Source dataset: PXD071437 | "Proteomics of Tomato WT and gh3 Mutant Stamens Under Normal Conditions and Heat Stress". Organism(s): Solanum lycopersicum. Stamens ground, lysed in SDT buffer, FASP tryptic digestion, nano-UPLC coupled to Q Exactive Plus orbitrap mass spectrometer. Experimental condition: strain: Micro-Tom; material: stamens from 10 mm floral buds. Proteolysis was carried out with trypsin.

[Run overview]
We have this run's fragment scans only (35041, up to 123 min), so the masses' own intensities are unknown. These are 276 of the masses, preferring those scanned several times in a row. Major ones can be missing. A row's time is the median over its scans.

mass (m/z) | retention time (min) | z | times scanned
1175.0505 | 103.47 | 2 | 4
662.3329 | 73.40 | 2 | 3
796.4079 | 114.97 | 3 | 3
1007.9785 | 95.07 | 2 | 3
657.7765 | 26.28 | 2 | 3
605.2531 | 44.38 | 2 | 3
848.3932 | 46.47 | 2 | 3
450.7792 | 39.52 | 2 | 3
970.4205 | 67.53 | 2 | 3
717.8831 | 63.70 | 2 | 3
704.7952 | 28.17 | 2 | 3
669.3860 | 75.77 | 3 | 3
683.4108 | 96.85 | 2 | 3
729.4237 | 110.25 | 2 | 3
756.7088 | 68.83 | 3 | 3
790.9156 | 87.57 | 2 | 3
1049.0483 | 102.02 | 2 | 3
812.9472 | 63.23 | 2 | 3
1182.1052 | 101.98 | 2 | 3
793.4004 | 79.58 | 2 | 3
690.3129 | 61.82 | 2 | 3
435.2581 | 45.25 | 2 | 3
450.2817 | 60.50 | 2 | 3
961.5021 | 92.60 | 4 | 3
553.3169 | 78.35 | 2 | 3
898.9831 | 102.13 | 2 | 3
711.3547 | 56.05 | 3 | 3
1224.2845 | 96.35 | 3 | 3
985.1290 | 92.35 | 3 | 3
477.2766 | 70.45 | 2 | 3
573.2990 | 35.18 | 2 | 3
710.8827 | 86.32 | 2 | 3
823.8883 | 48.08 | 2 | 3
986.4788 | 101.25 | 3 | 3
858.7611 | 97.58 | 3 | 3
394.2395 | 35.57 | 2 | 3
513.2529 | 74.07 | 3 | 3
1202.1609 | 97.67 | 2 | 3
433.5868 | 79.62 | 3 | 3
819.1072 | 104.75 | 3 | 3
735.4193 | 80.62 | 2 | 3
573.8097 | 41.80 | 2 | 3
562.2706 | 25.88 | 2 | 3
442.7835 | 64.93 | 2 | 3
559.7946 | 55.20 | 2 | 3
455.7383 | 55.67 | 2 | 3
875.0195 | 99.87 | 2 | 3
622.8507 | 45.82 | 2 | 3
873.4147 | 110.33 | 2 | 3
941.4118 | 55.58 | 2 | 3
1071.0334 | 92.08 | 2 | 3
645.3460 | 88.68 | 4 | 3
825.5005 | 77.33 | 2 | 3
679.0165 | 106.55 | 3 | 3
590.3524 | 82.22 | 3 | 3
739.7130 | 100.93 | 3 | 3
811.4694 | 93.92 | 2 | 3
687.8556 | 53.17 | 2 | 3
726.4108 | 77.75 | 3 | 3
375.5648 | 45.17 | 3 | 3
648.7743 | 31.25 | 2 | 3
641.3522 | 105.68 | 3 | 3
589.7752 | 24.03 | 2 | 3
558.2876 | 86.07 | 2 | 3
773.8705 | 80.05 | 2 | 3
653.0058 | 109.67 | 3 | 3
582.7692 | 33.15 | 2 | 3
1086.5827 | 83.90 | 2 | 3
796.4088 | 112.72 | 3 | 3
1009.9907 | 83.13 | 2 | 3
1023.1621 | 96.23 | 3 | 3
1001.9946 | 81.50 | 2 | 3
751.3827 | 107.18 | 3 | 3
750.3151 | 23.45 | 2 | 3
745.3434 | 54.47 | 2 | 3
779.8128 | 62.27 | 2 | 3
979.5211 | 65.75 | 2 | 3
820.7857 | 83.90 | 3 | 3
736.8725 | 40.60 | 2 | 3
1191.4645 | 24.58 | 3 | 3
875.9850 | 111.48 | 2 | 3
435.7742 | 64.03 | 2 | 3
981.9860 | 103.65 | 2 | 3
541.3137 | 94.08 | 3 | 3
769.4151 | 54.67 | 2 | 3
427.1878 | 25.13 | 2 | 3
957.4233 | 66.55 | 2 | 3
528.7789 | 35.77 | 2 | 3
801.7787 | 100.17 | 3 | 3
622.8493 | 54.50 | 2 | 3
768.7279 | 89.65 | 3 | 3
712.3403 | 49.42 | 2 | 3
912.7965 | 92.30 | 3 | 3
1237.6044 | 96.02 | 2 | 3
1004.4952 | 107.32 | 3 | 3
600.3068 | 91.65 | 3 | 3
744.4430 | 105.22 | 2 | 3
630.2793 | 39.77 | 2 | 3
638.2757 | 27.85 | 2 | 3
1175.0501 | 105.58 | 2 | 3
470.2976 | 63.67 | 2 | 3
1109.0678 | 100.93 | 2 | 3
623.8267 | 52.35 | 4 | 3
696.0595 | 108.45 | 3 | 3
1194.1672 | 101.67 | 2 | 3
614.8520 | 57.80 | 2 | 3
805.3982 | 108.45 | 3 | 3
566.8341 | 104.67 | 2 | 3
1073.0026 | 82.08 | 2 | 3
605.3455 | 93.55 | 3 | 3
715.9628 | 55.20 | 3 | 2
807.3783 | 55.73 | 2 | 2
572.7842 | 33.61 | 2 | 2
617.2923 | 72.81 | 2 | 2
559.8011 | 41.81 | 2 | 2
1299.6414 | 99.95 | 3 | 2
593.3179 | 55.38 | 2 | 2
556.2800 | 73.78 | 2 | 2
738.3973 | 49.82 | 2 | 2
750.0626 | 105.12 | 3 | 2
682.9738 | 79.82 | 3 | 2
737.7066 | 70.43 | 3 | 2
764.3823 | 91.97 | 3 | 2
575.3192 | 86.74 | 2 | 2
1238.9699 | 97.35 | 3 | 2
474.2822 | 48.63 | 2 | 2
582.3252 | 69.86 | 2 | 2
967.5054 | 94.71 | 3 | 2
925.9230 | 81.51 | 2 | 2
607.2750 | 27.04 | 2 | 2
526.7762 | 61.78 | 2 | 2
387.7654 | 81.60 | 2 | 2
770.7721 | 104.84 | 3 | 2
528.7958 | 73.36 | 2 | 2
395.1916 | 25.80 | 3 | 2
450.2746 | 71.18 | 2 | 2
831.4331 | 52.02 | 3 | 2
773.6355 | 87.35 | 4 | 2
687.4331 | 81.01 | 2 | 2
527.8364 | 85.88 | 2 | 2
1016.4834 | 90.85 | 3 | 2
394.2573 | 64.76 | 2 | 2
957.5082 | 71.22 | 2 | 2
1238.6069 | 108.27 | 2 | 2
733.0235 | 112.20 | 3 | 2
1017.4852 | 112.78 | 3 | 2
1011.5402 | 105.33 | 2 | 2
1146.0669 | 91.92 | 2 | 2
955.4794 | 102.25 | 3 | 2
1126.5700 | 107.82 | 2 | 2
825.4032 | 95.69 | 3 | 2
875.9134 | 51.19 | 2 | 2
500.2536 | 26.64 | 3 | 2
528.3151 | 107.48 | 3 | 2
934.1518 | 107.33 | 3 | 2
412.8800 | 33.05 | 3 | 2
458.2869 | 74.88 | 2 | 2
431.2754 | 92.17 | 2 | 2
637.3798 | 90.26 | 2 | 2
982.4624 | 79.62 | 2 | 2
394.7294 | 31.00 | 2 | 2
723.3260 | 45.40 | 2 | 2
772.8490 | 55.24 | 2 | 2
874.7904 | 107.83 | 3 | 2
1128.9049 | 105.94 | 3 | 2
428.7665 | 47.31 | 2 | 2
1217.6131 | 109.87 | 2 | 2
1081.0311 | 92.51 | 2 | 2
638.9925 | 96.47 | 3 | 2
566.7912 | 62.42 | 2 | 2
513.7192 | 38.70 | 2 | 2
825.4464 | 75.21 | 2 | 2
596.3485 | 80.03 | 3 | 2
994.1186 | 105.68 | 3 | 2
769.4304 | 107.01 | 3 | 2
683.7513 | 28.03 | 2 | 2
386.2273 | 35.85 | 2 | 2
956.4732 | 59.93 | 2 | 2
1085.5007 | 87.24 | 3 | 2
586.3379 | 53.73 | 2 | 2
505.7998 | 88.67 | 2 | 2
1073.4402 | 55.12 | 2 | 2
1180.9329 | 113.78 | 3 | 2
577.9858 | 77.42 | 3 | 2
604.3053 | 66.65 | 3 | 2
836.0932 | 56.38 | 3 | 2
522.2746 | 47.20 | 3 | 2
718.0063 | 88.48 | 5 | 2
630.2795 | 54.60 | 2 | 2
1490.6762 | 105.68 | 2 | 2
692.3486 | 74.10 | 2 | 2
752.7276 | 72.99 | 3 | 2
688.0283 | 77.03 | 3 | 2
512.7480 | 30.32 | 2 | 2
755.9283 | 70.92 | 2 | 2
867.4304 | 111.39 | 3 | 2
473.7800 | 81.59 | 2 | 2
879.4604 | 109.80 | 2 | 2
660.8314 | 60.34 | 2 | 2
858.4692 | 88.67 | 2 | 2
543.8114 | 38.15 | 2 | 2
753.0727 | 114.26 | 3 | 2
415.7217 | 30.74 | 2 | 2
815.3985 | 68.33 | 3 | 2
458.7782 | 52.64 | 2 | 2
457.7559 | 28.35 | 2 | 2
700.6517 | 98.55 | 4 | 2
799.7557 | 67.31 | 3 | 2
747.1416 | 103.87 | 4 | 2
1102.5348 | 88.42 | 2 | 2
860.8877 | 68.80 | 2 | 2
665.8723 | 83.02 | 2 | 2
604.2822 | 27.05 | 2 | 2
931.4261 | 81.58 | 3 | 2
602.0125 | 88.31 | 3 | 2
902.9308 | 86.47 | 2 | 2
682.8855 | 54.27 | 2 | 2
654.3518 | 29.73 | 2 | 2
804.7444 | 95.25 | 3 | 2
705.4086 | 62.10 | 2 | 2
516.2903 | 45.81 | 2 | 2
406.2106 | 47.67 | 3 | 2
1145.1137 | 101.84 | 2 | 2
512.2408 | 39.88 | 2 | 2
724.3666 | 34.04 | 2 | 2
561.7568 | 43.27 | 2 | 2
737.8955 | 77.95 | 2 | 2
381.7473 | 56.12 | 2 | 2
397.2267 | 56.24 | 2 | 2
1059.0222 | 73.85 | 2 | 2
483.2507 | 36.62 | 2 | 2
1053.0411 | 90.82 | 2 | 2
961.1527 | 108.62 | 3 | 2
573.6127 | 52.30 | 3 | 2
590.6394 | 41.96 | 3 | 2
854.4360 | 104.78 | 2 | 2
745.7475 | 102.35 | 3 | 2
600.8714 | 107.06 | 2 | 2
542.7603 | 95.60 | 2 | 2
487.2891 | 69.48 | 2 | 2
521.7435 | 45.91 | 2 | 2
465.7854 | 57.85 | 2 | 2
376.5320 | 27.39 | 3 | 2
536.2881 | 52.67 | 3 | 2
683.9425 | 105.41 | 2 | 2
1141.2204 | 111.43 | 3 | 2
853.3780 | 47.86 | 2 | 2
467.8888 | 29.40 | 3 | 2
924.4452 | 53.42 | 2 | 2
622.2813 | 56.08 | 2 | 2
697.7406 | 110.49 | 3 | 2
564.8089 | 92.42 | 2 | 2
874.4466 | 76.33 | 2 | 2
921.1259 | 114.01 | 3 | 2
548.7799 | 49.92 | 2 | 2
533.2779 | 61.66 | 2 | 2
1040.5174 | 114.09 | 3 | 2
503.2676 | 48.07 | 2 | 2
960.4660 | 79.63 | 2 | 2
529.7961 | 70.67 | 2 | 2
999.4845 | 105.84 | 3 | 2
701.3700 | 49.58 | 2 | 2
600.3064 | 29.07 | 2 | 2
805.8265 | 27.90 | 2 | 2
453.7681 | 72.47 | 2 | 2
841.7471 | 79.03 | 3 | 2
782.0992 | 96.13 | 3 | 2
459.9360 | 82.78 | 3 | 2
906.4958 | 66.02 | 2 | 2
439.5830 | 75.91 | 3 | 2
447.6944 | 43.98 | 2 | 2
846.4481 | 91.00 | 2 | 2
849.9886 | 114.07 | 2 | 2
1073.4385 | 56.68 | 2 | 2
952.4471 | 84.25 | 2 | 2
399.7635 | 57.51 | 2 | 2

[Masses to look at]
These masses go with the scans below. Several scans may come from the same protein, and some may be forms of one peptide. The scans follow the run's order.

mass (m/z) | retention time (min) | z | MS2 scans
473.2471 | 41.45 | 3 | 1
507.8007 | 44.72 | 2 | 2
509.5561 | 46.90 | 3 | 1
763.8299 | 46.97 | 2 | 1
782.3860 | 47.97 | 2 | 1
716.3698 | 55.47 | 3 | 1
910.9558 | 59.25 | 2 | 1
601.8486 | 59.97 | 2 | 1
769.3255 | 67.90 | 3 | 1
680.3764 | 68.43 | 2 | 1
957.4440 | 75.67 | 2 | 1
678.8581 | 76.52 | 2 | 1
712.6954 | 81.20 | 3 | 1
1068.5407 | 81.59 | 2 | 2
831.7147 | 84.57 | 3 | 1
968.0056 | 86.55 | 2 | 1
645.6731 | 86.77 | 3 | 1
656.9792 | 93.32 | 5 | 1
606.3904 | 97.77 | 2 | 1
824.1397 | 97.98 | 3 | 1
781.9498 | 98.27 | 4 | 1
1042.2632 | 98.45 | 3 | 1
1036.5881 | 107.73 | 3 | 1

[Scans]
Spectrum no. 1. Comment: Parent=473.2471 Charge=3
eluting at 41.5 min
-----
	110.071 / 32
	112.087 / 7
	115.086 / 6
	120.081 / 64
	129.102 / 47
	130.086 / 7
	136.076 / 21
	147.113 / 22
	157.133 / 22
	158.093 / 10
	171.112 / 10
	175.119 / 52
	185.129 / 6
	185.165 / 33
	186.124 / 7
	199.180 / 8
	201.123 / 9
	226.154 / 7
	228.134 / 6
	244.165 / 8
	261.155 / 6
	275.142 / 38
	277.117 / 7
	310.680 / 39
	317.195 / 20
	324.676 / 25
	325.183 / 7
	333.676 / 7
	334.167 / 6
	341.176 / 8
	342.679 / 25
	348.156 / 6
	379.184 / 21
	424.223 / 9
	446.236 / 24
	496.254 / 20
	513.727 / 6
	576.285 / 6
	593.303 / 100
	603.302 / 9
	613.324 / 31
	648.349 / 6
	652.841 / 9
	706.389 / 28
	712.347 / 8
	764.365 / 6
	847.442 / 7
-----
Match: HKAEM[+15.9949]VIFEAAR (high)
Peak annotations:
ion	m/z
y5	593.30
immonium F	120.08
y1	175.12
immonium H	110.07
y6	706.39
y4	446.24
y3	317.20
y1-NH3	158.09
b6	712.35
FE internal	277.12
immonium R-NH3	112.09
b6-CH4SO	648.35
FEA internal	348.16

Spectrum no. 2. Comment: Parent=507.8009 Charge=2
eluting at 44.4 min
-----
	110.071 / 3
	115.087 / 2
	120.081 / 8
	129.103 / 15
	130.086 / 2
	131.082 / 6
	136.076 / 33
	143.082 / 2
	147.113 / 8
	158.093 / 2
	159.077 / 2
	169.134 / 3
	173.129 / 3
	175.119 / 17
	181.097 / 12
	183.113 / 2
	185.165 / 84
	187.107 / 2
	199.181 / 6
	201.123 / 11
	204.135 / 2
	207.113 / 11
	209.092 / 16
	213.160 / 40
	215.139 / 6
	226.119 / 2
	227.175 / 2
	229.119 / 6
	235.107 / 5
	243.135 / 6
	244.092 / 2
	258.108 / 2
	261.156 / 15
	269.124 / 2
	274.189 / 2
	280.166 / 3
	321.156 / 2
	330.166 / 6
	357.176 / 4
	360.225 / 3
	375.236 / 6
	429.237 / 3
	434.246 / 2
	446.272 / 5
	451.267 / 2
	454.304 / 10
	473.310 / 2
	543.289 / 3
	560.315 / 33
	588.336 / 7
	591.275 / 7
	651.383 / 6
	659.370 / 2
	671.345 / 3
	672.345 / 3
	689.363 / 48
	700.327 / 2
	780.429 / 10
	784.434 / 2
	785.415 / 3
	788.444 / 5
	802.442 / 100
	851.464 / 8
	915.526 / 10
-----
Match: VILENATVR (very high)
Peak annotations:
ion	m/z
y7	802.44
a2	185.17
y6	689.36
b2	213.16
y5	560.32
y1	175.12
TV internal	201.12
y8	915.53
LE internal	243.14
LE-CO internal	215.14
IL-CO internal	199.18
y3	375.24
y4	446.27
LEN internal	357.18
y6-H2O	671.35
y7-NH3	785.42
y5-NH3	543.29
TV-CO internal	173.13
EN internal	244.09
TV-H2O internal	183.11
y1-NH3	158.09
y7-H2O	784.43
y2	274.19
IL internal	227.18

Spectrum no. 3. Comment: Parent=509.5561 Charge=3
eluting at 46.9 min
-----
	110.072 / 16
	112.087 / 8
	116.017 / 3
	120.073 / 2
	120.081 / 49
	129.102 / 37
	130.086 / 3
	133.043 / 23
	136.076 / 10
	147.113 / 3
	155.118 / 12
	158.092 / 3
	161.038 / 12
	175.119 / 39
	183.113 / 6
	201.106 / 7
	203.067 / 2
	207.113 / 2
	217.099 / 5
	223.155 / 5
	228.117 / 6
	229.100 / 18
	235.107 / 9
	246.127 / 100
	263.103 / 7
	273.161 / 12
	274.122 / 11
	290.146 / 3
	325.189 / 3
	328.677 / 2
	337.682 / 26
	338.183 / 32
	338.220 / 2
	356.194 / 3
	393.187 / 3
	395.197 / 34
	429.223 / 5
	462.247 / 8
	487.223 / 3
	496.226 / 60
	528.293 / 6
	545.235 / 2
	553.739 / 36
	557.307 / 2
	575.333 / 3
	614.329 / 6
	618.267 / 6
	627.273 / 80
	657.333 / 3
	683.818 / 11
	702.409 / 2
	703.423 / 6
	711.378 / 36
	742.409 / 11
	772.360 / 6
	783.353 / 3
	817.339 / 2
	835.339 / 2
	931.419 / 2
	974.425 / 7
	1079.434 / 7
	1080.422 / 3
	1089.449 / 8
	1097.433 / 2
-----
Match: C[+57.0215]LFDSDDEVRDR (very high)
Peak annotations:
ion	m/z
a2	246.13
y10 2+	627.27
y8 2+	496.23
immonium F	120.08
y1	175.12
y9 2+	553.74
y6 2+	395.20
y5 2+	337.68
a1	133.04
y4 2+	273.16
y11 2+	683.82
b2	274.12
FD-CO internal	235.11
immonium R-NH3	112.09
y9-NH3	1089.45
y8-NH3	974.43
FD internal	263.10
y4-NH3	528.29
y6-NH3	772.36
y10-H2O 2+	618.27
y3-NH3	429.22
y1-NH3	158.09
y2	290.15
y8-H2O 2+	487.22
y5-NH3	657.33
y5-H2O 2+	328.68
DS internal	203.07
Probably co-isolated: KLPVQHIPGPEGVR/3 at m/z 509.63, with y5 557.31, y6 614.33, b6 703.42, y7 711.38

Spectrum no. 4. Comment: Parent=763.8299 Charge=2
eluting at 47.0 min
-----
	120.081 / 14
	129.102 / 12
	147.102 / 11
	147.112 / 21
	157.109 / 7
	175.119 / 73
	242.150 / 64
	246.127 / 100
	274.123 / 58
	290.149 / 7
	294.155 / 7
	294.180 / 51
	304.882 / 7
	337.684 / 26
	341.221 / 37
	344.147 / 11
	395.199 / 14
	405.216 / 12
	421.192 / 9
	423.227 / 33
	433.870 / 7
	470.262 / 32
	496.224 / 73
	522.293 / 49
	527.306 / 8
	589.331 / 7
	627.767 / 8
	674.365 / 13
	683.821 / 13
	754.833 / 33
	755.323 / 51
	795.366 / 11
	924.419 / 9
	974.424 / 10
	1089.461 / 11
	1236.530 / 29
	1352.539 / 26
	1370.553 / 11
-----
The same neutral mass as scan 3, in a different charge state and at about the same time. The peaks in common include that scan's b2, y1, y2, y6 2+, y8 2+ and y11 2+.
Match: C[+57.0215]LFDSDDEVRDR (very high)
Peak annotations:
ion	m/z
a2	246.13
y8 2+	496.22
y1	175.12
b2	274.12
parent-NH3 2+	755.32
parent-H2O 2+	754.83
y10-NH3	1236.53
b11	1352.54
y6 2+	395.20
immonium F	120.08
y11 2+	683.82
y5	674.37
y9-NH3	1089.46
DEV internal	344.15
y8-NH3	974.42
b3	421.19
y4-H2O	527.31
y2	290.15
y1-H2O	157.11

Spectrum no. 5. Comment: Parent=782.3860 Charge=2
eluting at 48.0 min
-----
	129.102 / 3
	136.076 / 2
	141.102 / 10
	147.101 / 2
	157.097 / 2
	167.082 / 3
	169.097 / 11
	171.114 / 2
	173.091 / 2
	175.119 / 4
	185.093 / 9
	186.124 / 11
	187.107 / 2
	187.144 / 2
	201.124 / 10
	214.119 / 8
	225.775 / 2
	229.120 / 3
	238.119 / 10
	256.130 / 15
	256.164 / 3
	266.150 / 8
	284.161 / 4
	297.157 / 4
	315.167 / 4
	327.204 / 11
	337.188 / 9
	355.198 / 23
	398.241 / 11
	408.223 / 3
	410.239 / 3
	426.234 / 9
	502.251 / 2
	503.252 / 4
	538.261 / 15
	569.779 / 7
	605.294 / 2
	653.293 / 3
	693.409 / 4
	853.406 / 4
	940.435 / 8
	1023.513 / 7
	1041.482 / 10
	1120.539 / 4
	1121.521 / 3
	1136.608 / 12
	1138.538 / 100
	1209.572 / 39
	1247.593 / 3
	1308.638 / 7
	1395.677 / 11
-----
Match: APSVAPTSTVDAYER (very high)
Peak annotations:
ion	m/z
y10	1138.54
y11	1209.57
b4	355.20
b3	256.13
y4	538.26
b2	169.10
a4	327.20
y13	1395.68
a5	398.24
a2	141.10
y9	1041.48
TV internal	201.12
b3-H2O	238.12
b5	426.23
b4-H2O	337.19
PS internal	185.09
PSV-H2O internal	266.15
y8	940.44
y12	1308.64
y10 2+	569.78
y1	175.12
y7	853.41
PSV internal	284.16
y10-H2O	1120.54
b5-H2O	408.22
y10-NH3	1121.52
PS-H2O internal	167.08
y5	653.29
SV internal	187.11
immonium Y	136.08
PS-CO internal	157.10
y11 2+	605.29
VA internal	171.11

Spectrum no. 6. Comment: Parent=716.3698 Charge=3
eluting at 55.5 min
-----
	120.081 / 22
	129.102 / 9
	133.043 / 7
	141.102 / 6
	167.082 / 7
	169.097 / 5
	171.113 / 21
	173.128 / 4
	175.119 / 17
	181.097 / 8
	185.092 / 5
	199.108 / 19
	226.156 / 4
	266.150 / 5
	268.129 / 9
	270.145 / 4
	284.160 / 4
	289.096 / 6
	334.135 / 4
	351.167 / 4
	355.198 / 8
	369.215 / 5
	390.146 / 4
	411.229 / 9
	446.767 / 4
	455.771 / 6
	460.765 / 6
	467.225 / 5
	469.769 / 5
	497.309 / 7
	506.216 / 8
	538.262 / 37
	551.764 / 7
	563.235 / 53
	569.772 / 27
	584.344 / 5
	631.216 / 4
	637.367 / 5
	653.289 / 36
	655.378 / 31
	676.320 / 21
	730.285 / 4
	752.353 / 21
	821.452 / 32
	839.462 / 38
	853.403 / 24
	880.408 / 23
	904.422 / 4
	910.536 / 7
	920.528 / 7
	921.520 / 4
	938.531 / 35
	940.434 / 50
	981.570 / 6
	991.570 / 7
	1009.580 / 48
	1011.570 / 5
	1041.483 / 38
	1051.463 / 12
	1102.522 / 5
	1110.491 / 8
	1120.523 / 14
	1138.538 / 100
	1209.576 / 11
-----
Against scan 5, the neutral mass is about 583.33 Da heavier. The peaks in common include that scan's y4, y5, y7, y8, y9, y10, y10 2+ and y11. Shifted by that mass: scan 5's b3 to 839.46 (b9 here), b4 to 938.53 (b10 here).
Match: KPTGLSAPSVAPTSTVDAYER (very high)
Peak annotations:
ion	m/z
y10	1138.54
y8	940.43
y9	1041.48
b9	839.46
y4	538.26
y5	653.29
b10	938.53
b9-H2O	821.45
b7	655.38
y10 2+	569.77
y7	853.40
GL internal	171.11
y6	752.35
PT internal	199.11
y1	175.12
y10-H2O	1120.52
y11	1209.58
b9-H2O 2+	411.23
PT-H2O internal	181.10
APSV internal	355.20
PS-H2O internal	167.08
b10-H2O	920.53
b5	497.31
a10	910.54
AP-CO internal	141.10
b10-H2O 2+	460.77
PS internal	185.09
b10 2+	469.77
b6	584.34
y3	467.23
PTGL internal	369.22
b7-H2O	637.37
AP internal	169.10
b6-NH3 2+	284.16
APT internal	270.15
b2	226.16
Probably co-isolated: DSNC[+57.0215]ATVC[+57.0215]QTEGFIGGNC[+57.0215]R/3 at m/z 715.96, with y4 506.22, y5 563.24, y6 676.32, y8 880.41

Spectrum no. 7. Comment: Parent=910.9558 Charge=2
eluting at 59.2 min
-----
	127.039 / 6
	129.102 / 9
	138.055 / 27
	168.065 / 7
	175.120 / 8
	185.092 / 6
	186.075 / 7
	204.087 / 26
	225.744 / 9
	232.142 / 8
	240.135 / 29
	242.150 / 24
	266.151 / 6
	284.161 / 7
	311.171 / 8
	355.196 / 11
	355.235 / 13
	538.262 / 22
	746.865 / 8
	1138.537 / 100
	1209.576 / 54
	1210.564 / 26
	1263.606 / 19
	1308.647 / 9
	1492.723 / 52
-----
Compared with scan 5, this peptide measures about 257.14 Da heavier. The peaks in common include that scan's y1, y4, y10, y11 and y12.
Match: GLSAPSVAPTSTVDAYER (high)
Peak annotations:
ion	m/z
y10	1138.54
y11	1209.58
y14	1492.72
b3-H2O	240.14
y4	538.26
APSV internal	355.20
y12	1308.65
b4-H2O	311.17
y14 2+	746.87
y1	175.12
PSV internal	284.16
PSV-H2O internal	266.15
PS internal	185.09

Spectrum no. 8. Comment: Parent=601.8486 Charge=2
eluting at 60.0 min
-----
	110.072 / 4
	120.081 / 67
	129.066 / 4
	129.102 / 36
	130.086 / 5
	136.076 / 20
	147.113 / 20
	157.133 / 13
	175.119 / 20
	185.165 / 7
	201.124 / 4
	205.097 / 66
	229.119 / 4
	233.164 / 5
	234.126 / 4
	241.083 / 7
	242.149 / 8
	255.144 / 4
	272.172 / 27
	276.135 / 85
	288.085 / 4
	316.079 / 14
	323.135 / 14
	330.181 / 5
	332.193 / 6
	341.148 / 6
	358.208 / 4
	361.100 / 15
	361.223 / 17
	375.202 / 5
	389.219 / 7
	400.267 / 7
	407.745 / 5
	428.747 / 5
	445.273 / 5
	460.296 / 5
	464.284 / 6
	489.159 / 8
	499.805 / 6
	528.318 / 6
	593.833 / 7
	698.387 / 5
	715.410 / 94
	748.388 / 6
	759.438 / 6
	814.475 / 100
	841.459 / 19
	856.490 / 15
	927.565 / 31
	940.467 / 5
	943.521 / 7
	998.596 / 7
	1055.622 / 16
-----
Match: FGALVDSLKPR (very high)
Peak annotations:
ion	m/z
y7	814.48
y6	715.41
b3	276.14
immonium F	120.08
b2	205.10
y8	927.57
y2	272.17
y1	175.12
a4	361.22
y10	1055.62
GAL internal	242.15
y3	400.27
b4	389.22
y9	998.60
y8 2+	464.28
y9 2+	499.81
y10 2+	528.32
y6-NH3	698.39
y7 2+	407.75
y2-NH3	255.14
SL internal	201.12
y6 2+	358.21
GA internal	129.07

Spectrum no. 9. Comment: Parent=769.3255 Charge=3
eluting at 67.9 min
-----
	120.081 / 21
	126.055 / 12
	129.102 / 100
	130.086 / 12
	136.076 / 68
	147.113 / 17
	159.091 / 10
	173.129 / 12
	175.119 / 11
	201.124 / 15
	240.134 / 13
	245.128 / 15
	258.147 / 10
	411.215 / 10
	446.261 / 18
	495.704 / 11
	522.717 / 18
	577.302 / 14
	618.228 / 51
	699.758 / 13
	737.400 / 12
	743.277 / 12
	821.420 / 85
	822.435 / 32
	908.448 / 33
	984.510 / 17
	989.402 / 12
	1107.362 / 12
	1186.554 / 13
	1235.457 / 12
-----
Match: KDDDRDDEMDYSPFMGIEK (high)
Peak annotations:
ion	m/z
y1-H2O	129.10
y7	821.42
immonium Y	136.08
b10 2+	618.23
y8	908.45
immonium F	120.08
y4	446.26
y1	147.11
PF internal	245.13
y5	577.30
b11 2+	699.76
y10	1186.55
b12 2+	743.28
y1-NH3	130.09
b10	1235.46
y7 2+	411.22
y2-H2O	258.15

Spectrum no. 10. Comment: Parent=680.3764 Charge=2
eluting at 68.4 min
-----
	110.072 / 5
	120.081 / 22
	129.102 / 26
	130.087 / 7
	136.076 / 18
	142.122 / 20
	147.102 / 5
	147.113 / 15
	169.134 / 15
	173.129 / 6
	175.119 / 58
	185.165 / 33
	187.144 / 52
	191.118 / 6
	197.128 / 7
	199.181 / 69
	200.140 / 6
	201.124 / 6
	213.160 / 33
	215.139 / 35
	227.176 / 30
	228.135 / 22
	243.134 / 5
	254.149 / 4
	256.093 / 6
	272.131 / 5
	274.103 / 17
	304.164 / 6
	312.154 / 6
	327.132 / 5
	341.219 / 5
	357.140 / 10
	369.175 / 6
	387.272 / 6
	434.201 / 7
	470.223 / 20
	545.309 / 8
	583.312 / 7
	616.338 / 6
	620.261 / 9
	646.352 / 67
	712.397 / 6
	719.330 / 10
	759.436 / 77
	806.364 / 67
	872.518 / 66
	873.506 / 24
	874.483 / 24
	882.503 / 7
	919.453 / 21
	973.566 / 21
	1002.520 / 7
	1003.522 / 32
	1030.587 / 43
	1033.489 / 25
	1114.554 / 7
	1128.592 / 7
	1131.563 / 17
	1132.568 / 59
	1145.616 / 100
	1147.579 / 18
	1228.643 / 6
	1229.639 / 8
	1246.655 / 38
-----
Match: ITDGTLLTQIER (very high)
Peak annotations:
ion	m/z
y10	1145.62
y6	759.44
LL-CO internal	199.18
y5	646.35
y7	872.52
y1	175.12
a2	187.14
y9	1030.59
y11	1246.66
b2	215.14
LL internal	227.18
y8	973.57
b5-H2O	470.22
TDG internal	274.10
y4	545.31
y11-NH3	1229.64
y10-NH3	1128.59
b2-H2O	197.13
b6-H2O	583.31
b3-H2O	312.15
b4-H2O	369.18
y11-H2O	1228.64
y2	304.16
TDG-H2O internal	256.09
IE internal	243.13

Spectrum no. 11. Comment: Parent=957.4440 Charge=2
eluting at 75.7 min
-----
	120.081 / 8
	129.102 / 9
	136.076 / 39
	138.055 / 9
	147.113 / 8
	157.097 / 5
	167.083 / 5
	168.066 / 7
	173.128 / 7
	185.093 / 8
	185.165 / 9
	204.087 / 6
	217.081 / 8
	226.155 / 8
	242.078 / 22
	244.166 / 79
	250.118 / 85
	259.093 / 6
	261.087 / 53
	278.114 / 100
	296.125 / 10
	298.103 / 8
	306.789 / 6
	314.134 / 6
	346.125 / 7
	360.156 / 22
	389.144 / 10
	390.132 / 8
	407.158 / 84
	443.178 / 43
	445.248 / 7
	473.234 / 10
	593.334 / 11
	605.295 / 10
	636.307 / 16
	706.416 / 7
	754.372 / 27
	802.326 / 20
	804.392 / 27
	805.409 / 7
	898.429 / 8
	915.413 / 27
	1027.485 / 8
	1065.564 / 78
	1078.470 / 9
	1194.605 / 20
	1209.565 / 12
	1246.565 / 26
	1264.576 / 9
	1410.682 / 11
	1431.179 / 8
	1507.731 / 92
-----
Match: NYEPSEEPFDIYSVPK (very high)
Peak annotations:
ion	m/z
b2	278.11
y13	1507.73
a2	250.12
b3	407.16
y2	244.17
y9	1065.56
b2-NH3	261.09
EPSE internal	443.18
immonium Y	136.08
y13 2+	754.37
PFD internal	360.16
y10	1194.61
PFDIY internal	636.31
y5	593.33
y12	1410.68
b3-H2O	389.14
EPS-H2O internal	296.13
y1-H2O	129.10
PS internal	185.09
b3-NH3	390.13
y1	147.11
immonium F	120.08
SE internal	217.08
y2-H2O	226.16
SEE internal	346.13
y6	706.42
EPS internal	314.13
EE internal	259.09
PS-H2O internal	167.08
PS-CO internal	157.10

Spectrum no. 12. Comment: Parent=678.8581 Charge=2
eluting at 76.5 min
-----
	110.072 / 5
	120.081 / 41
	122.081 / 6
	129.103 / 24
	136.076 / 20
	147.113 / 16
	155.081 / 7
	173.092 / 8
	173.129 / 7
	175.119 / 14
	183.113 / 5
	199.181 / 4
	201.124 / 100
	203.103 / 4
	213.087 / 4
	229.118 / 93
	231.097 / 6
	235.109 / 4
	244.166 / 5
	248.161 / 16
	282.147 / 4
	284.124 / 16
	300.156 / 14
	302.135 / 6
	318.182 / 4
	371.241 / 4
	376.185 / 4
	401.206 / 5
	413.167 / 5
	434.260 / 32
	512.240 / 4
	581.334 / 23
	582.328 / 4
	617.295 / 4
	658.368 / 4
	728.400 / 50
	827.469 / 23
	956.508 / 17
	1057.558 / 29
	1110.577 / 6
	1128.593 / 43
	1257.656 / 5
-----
Match: VEATEVFFSVTK (very high)
Peak annotations:
ion	m/z
a2	201.12
b2	229.12
y6	728.40
y10	1128.59
immonium F	120.08
y4	434.26
y9	1057.56
y1-H2O	129.10
y5	581.33
y7	827.47
y8	956.51
y2	248.16
y1	147.11
EAT-H2O internal	284.12
b3	300.16
AT internal	173.09
AT-H2O internal	155.08
y10-H2O	1110.58
TE internal	231.10
EAT internal	302.14
b4	401.21
b5-H2O	512.24
EVF internal	376.19
TE-CO internal	203.10
b3-H2O	282.15
TE-H2O internal	213.09
FS internal	235.11

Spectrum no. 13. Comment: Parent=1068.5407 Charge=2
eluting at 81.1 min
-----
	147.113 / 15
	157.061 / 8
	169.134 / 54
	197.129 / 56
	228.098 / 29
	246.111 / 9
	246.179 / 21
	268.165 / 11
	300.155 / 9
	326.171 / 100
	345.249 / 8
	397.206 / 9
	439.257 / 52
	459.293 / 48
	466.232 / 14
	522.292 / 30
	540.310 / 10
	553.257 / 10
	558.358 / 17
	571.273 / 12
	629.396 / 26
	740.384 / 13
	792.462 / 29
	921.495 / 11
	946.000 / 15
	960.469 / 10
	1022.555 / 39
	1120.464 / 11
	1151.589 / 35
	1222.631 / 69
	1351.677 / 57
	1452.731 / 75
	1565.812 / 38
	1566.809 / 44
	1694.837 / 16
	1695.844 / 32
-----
Match: SSAPVELTEAETEYAVNVVK (very high)
Peak annotations:
ion	m/z
PVE internal	326.17
y13	1452.73
y11	1222.63
y12	1351.68
PV internal	197.13
PV-CO internal	169.13
PVEL internal	439.26
y4	459.29
y14 isotope	1566.81
y9	1022.56
y14	1565.81
y10	1151.59
y15 isotope	1695.84
b3-H2O	228.10
y7	792.46
y6	629.40
y2	246.18
y5	558.36
y15	1694.84
y1	147.11
y17 2+	946.00
b6	571.27
APV internal	268.17
y8	921.50
b6-H2O	553.26
APVE internal	397.21
b3	246.11
y3	345.25
b2-H2O	157.06

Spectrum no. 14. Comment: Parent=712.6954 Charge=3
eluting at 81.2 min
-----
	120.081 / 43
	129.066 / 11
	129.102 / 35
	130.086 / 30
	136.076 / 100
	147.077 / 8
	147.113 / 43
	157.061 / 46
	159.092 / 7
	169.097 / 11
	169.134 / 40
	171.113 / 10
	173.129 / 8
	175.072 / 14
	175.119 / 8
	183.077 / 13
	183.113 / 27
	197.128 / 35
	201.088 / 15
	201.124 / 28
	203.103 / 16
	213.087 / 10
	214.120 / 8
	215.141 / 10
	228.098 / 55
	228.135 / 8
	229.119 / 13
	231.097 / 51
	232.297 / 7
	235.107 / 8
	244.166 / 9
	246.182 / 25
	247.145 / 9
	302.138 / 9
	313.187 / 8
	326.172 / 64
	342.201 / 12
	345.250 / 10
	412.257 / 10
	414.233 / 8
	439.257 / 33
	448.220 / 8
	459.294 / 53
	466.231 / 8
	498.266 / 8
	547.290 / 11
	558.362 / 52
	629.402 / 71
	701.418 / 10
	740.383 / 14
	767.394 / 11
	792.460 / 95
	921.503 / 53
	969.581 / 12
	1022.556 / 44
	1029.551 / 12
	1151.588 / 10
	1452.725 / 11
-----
Same neutral mass as scan 13, at another charge and at about the same time. Shared peaks include that scan's y4, y5, y6, y7, y8, y9, y10 and y13.
Match: SSAPVELTEAETEYAVNVVK (very high)
Peak annotations:
ion	m/z
immonium Y	136.08
y7	792.46
y6	629.40
PVE internal	326.17
b3-H2O	228.10
y8	921.50
y4	459.29
y5	558.36
TE internal	231.10
b2-H2O	157.06
y9	1022.56
y1	147.11
PV-CO internal	169.13
y1-H2O	129.10
PV internal	197.13
PVEL internal	439.26
y1-NH3	130.09
VE-CO internal	201.12
y2	246.18
TE-CO internal	203.10
EA internal	201.09
b2	175.07
EA-H2O internal	183.08
VE internal	229.12
VEL internal	342.20
b8-H2O	767.39
AP internal	169.10
y13	1452.73
LT internal	215.14
VNVV internal	412.26
AV internal	171.11
y3	345.25
y10	1151.59
TE-H2O internal	213.09
YA internal	235.11
VNV internal	313.19
YAVN internal	448.22
VN internal	214.12
y3 2+	173.13
a2	147.08

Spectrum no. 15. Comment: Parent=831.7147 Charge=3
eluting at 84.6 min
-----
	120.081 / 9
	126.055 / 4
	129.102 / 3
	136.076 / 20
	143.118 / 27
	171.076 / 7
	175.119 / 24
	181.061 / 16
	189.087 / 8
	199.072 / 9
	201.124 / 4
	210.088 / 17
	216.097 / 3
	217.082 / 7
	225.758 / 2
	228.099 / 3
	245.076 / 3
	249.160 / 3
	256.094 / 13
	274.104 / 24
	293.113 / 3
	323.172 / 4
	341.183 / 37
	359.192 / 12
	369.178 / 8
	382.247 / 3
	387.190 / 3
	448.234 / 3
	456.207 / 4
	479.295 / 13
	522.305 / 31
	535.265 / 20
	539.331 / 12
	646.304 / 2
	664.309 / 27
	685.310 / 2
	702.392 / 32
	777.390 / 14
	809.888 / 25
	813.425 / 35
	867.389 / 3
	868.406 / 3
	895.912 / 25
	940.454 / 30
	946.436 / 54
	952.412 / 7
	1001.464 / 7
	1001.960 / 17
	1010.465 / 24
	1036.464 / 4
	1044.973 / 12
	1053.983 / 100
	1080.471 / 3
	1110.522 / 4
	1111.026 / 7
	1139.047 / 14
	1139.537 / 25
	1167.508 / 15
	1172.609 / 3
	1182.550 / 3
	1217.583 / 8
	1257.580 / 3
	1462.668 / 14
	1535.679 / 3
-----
Match: ESGISQTGDRPFYDYLESC[+57.0215]LR (very high)
Peak annotations:
ion	m/z
y17 2+	1053.98
y15 2+	946.44
y7	940.45
y5	664.31
y12 2+	809.89
y14 2+	895.91
y1	175.12
b3	274.10
y16 2+	1010.47
immonium Y	136.08
y4	535.27
y16-NH3 2+	1001.96
y11	1462.67
y6	777.39
b3-H2O	256.09
a4	359.19
y17-H2O 2+	1044.97
immonium F	120.08
b2-H2O	199.07
b4-H2O	369.18
a2	189.09
y18 2+ isotope	1111.03
b2	217.08
y16-H2O 2+	1001.46
y18 2+	1110.52
b5-H2O	456.21
IS internal	201.12
b14-H2O	1535.68
b4	387.19
SQ internal	216.10
b12-H2O	1257.58
y3	448.23
y20 2+	1182.55
b7-H2O	685.31
y5-H2O	646.30

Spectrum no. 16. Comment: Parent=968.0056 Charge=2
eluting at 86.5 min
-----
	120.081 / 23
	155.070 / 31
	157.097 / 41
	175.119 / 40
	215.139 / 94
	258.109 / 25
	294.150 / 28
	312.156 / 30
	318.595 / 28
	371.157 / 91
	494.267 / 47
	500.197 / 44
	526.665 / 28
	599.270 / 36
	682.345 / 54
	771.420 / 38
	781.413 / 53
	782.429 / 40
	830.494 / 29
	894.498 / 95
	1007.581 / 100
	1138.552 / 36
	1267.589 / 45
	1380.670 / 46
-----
Match: ELSPSADEVIIVTSSLM[+15.9949]K (high)
Peak annotations:
ion	m/z
y9	1007.58
y8	894.50
a2	215.14
PSAD internal	371.16
y6	682.35
y7	781.41
y4	494.27
PSADE internal	500.20
PSADEV internal	599.27
b3-H2O	312.16
y8-CH4SO	830.49
y2	294.15

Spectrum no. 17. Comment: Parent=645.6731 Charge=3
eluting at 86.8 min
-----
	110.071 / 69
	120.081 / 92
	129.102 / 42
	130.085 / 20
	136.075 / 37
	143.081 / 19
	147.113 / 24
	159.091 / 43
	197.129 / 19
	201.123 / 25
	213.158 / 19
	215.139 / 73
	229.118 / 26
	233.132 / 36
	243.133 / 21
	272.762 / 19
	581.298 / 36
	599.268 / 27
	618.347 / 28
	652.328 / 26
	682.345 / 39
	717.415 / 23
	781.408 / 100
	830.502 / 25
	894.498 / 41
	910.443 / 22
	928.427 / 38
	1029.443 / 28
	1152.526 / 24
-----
Same neutral mass as scan 16, in a different charge state and at about the same time. Shared peaks include that scan's y6, y7 and y8.
Match: ELSPSADEVIIVTSSLM[+15.9949]K (high)
Peak annotations:
ion	m/z
y7	781.41
a2	215.14
y1-H2O	129.10
y8	894.50
y6	682.35
b9	928.43
y5	581.30
y11 2+	618.35
PSADEV internal	599.27
EV internal	229.12
y8-CH4SO	830.50
LS internal	201.12
y1	147.11
y7-CH4SO	717.42
b2	243.13
y1-NH3	130.09
VI internal	213.16

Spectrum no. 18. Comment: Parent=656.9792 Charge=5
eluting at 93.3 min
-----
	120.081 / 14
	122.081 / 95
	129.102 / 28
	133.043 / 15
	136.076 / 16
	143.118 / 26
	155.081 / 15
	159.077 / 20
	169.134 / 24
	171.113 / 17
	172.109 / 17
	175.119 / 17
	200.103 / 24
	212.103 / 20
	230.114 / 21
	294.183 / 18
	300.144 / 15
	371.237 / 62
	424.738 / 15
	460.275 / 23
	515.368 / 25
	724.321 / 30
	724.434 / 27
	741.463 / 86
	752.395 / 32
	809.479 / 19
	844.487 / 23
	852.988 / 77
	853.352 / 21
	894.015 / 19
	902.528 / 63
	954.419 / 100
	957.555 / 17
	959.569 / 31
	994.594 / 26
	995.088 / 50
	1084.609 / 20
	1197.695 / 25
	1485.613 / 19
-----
Match: QAIVDKNPVVASAALVSGIHLLQTNPEIVKR (high)
Peak annotations:
ion	m/z
y6	741.46
y15 2+	852.99
y16 2+	902.53
y6 2+	371.24
y18 2+ isotope	995.09
b7-NH3	752.40
y12 2+	724.43
VA-CO internal	143.12
y18 2+	994.59
y4	515.37
y10	1197.70
b2	200.10
y15-NH3 2+	844.49
QT internal	230.11
y9	1084.61
NP internal	212.10
AS internal	159.08
y14 2+	809.48
y16-NH3 2+	894.02
y1	175.12
VA internal	171.11
a2	172.11
b8-H2O 2+	424.74

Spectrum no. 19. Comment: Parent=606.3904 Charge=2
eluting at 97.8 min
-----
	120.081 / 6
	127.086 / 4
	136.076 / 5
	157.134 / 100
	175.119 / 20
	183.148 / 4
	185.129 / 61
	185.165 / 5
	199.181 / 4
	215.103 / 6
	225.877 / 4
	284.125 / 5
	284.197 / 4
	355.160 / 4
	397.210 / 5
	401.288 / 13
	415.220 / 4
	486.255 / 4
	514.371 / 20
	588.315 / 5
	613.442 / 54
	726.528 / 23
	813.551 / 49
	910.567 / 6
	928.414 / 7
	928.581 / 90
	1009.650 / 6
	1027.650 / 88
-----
Match: AIVDSIVILIR (very high)
Peak annotations:
ion	m/z
a2	157.13
y8	928.58
y9	1027.65
b2	185.13
y5	613.44
y7	813.55
y6	726.53
y1	175.12
y4	514.37
y3	401.29
y8-H2O	910.57
y9-H2O	1009.65
VD internal	215.10
b3	284.20
IVDS internal	415.22
b5	486.26

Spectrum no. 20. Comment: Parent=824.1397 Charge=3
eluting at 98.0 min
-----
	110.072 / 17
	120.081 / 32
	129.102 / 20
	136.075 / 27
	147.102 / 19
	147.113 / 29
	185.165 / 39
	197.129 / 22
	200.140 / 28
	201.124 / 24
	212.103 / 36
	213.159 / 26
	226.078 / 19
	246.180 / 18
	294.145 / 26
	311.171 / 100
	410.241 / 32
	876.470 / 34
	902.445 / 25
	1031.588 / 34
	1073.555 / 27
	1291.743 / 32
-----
Match: NPVVASAALVSGIHLLQTNPEIVK (high)
Peak annotations:
ion	m/z
b3	311.17
LV-CO internal	185.17
b2	212.10
y11	1291.74
b4	410.24
y1	147.11
LV internal	213.16
b3-NH3	294.15
PV internal	197.13
y1-H2O	129.10
y2	246.18
immonium H	110.07

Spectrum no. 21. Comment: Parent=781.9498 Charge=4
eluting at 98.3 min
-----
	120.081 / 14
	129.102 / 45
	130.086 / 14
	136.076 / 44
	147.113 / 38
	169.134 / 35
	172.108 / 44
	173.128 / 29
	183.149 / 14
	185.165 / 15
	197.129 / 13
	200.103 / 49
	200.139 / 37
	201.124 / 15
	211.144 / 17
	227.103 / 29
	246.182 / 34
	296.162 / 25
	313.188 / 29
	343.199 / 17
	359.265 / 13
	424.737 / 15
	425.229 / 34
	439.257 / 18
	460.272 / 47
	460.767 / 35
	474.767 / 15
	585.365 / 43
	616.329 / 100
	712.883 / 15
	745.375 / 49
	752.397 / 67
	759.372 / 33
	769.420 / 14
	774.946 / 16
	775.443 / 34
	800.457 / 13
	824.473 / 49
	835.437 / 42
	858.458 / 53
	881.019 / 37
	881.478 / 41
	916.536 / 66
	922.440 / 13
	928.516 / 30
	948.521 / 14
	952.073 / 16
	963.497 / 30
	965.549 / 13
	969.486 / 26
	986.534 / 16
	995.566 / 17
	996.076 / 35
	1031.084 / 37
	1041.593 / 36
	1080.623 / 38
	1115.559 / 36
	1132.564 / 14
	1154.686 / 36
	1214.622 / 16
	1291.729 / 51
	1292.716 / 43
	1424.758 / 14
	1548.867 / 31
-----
Compared with scan 18, the neutral mass is about 156.09 Da lighter. Recurring here: scan 18's b2. Shifted by that mass, divided by the ion's charge: that scan's y6 to 585.37 (y5 here), y9 to 928.52 (y8 here), y10 to 1041.59 (y9 here), y15 2+ to 774.95 (y14 2+ here), y16 2+ to 824.47 (y15 2+ here).
Match: QAIVDKNPVVASAALVSGIHLLQTNPEIVK (very high)
Peak annotations:
ion	m/z
b7-NH3	752.40
y17 2+	916.54
y11	1291.73
y15 2+	824.47
b2	200.10
y1-H2O	129.10
a2	172.11
y5	585.37
y21 2+	1080.62
y1	147.11
y16 2+	881.02
y20 2+	1031.08
y9	1041.59
y10	1154.69
PV-CO internal	169.13
b8-NH3 2+	425.23
y2	246.18
y14	1548.87
y8	928.52
PE internal	227.10
b3	313.19
b3-NH3	296.16
PEIV internal	439.26
VDK internal	343.20
y19 2+	995.57
y18 2+	952.07
y14 2+	774.95
b8-H2O 2+	424.74
b9-NH3 2+	474.77
b7	769.42
b9-NH3	948.52
y1-NH3	130.09
PV internal	197.13
y7	800.46
y3	359.27
b9	965.55
Probably co-isolated: TMLGENLYPLVEQLEPETAAK/3 at m/z 782.73, with y6 616.33, y7 745.38, b7 759.37, y8 858.46, b8 922.44, y10 1115.56, y11 1214.62, y13 1424.76

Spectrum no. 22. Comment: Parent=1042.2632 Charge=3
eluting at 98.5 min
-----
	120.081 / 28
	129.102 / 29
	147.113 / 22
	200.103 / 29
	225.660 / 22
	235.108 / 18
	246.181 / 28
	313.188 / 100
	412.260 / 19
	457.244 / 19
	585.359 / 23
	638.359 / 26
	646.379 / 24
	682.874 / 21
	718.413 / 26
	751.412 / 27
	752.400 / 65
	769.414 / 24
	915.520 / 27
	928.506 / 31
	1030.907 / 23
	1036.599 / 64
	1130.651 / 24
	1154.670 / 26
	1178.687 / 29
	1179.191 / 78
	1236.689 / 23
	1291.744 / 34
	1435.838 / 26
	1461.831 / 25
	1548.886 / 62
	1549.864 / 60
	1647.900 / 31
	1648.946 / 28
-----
The same neutral mass as scan 21, at another charge and at about the same time. The peaks in common include scan 21's b7, y1, y2, y5, y8, y10, y11 and y14.
Match: QAIVDKNPVVASAALVSGIHLLQTNPEIVK (high)
Peak annotations:
ion	m/z
b3	313.19
y23 2+ isotope	1179.19
b7-NH3	752.40
parent-NH3 3+	1036.60
y14	1548.89
y11	1291.74
y8	928.51
y1-H2O	129.10
b2	200.10
y23 2+	1178.69
y2	246.18
b7-H2O	751.41
b6-NH3	638.36
y10	1154.67
y13	1461.83
y11 2+	646.38
b7	769.41
y5	585.36
y1	147.11
b14 2+	682.87
b4	412.26

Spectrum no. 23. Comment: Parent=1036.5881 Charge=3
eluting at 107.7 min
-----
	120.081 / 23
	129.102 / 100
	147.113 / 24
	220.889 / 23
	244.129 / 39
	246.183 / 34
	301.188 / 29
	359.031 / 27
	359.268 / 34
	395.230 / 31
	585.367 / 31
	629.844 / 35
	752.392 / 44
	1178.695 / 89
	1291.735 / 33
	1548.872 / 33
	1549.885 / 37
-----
Against scan 22, this peptide measures about 17.03 Da lighter. Recurring here: that scan's y1, y2, y5, y11, y14 and y23 2+. Moved by the same mass: scan 22's b4 to 395.23, b7 to 752.39.
Match: [-17.0265]-QAIVDKNPVVASAALVSGIHLLQTNPEIVK (high)
Peak annotations:
ion	m/z
y1-H2O	129.10
y23 2+	1178.70
b7	752.39
DK internal	244.13
y14 isotope	1549.89
b13-H2O 2+	629.84
y3	359.27
y2	246.18
y14	1548.87
y11	1291.74
b4	395.23
y5	585.37
y1	147.11

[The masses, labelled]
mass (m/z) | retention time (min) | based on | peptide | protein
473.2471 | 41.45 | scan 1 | HKAEM[+15.9949]VIFEAAR | Protein kinase domain-containing protein (A0A3Q7EUR6)
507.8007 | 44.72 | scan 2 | VILENATVR | Protein kinase domain-containing protein (A0A3Q7EUR6)
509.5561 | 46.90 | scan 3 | C[+57.0215]LFDSDDEVRDR | Protein kinase domain-containing protein (A0A3Q7EUR6)
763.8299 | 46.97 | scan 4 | C[+57.0215]LFDSDDEVRDR | Protein kinase domain-containing protein (A0A3Q7EUR6)
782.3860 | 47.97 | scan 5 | APSVAPTSTVDAYER | Protein kinase domain-containing protein (A0A3Q7EUR6)
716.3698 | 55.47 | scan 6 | KPTGLSAPSVAPTSTVDAYER | Protein kinase domain-containing protein (A0A3Q7EUR6)
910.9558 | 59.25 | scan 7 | GLSAPSVAPTSTVDAYER | Protein kinase domain-containing protein (A0A3Q7EUR6)
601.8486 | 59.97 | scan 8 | FGALVDSLKPR | Protein kinase domain-containing protein (A0A3Q7EUR6)
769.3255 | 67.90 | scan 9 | KDDDRDDEMDYSPFMGIEK | Protein kinase domain-containing protein (A0A3Q7EUR6)
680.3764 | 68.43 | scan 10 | ITDGTLLTQIER | Protein kinase domain-containing protein (A0A3Q7EUR6)
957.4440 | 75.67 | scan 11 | NYEPSEEPFDIYSVPK | Protein kinase domain-containing protein (A0A3Q7EUR6)
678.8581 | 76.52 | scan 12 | VEATEVFFSVTK | Protein kinase domain-containing protein (A0A3Q7EUR6)
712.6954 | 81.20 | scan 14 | SSAPVELTEAETEYAVNVVK | Protein kinase domain-containing protein (A0A3Q7EUR6)
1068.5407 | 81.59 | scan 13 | SSAPVELTEAETEYAVNVVK | Protein kinase domain-containing protein (A0A3Q7EUR6)
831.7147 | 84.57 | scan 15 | ESGISQTGDRPFYDYLESC[+57.0215]LR | Protein kinase domain-containing protein (A0A3Q7EUR6)
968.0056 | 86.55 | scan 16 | ELSPSADEVIIVTSSLM[+15.9949]K | Protein kinase domain-containing protein (A0A3Q7EUR6)
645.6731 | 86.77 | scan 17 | ELSPSADEVIIVTSSLM[+15.9949]K | Protein kinase domain-containing protein (A0A3Q7EUR6)
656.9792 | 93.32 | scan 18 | QAIVDKNPVVASAALVSGIHLLQTNPEIVKR | Protein kinase domain-containing protein (A0A3Q7EUR6)
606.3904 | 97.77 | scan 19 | AIVDSIVILIR | Protein kinase domain-containing protein (A0A3Q7EUR6)
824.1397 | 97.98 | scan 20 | NPVVASAALVSGIHLLQTNPEIVK | Protein kinase domain-containing protein (A0A3Q7EUR6)
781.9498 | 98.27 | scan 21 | QAIVDKNPVVASAALVSGIHLLQTNPEIVK | Protein kinase domain-containing protein (A0A3Q7EUR6)
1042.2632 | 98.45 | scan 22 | QAIVDKNPVVASAALVSGIHLLQTNPEIVK | Protein kinase domain-containing protein (A0A3Q7EUR6)
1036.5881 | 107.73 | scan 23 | [-17.0265]-QAIVDKNPVVASAALVSGIHLLQTNPEIVK | Protein kinase domain-containing protein (A0A3Q7EUR6)

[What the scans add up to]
- Scans 1, 2, 3, 4, 5, 6, 7, 8, 9, 10, 11, 12, 13, 14, 15, 16, 17, 18, 19, 20, 21, 22 and 23: 18 peptides of Protein kinase domain-containing protein (A0A3Q7EUR6). These scans cover residues 433-451, 491-502, 521-538, 558-569, 573-603, 669-701, 845-855, 909-917, 927-937, 945-956, 998-1013, 1029-1049 and 1066-1085 of its 1311 residues.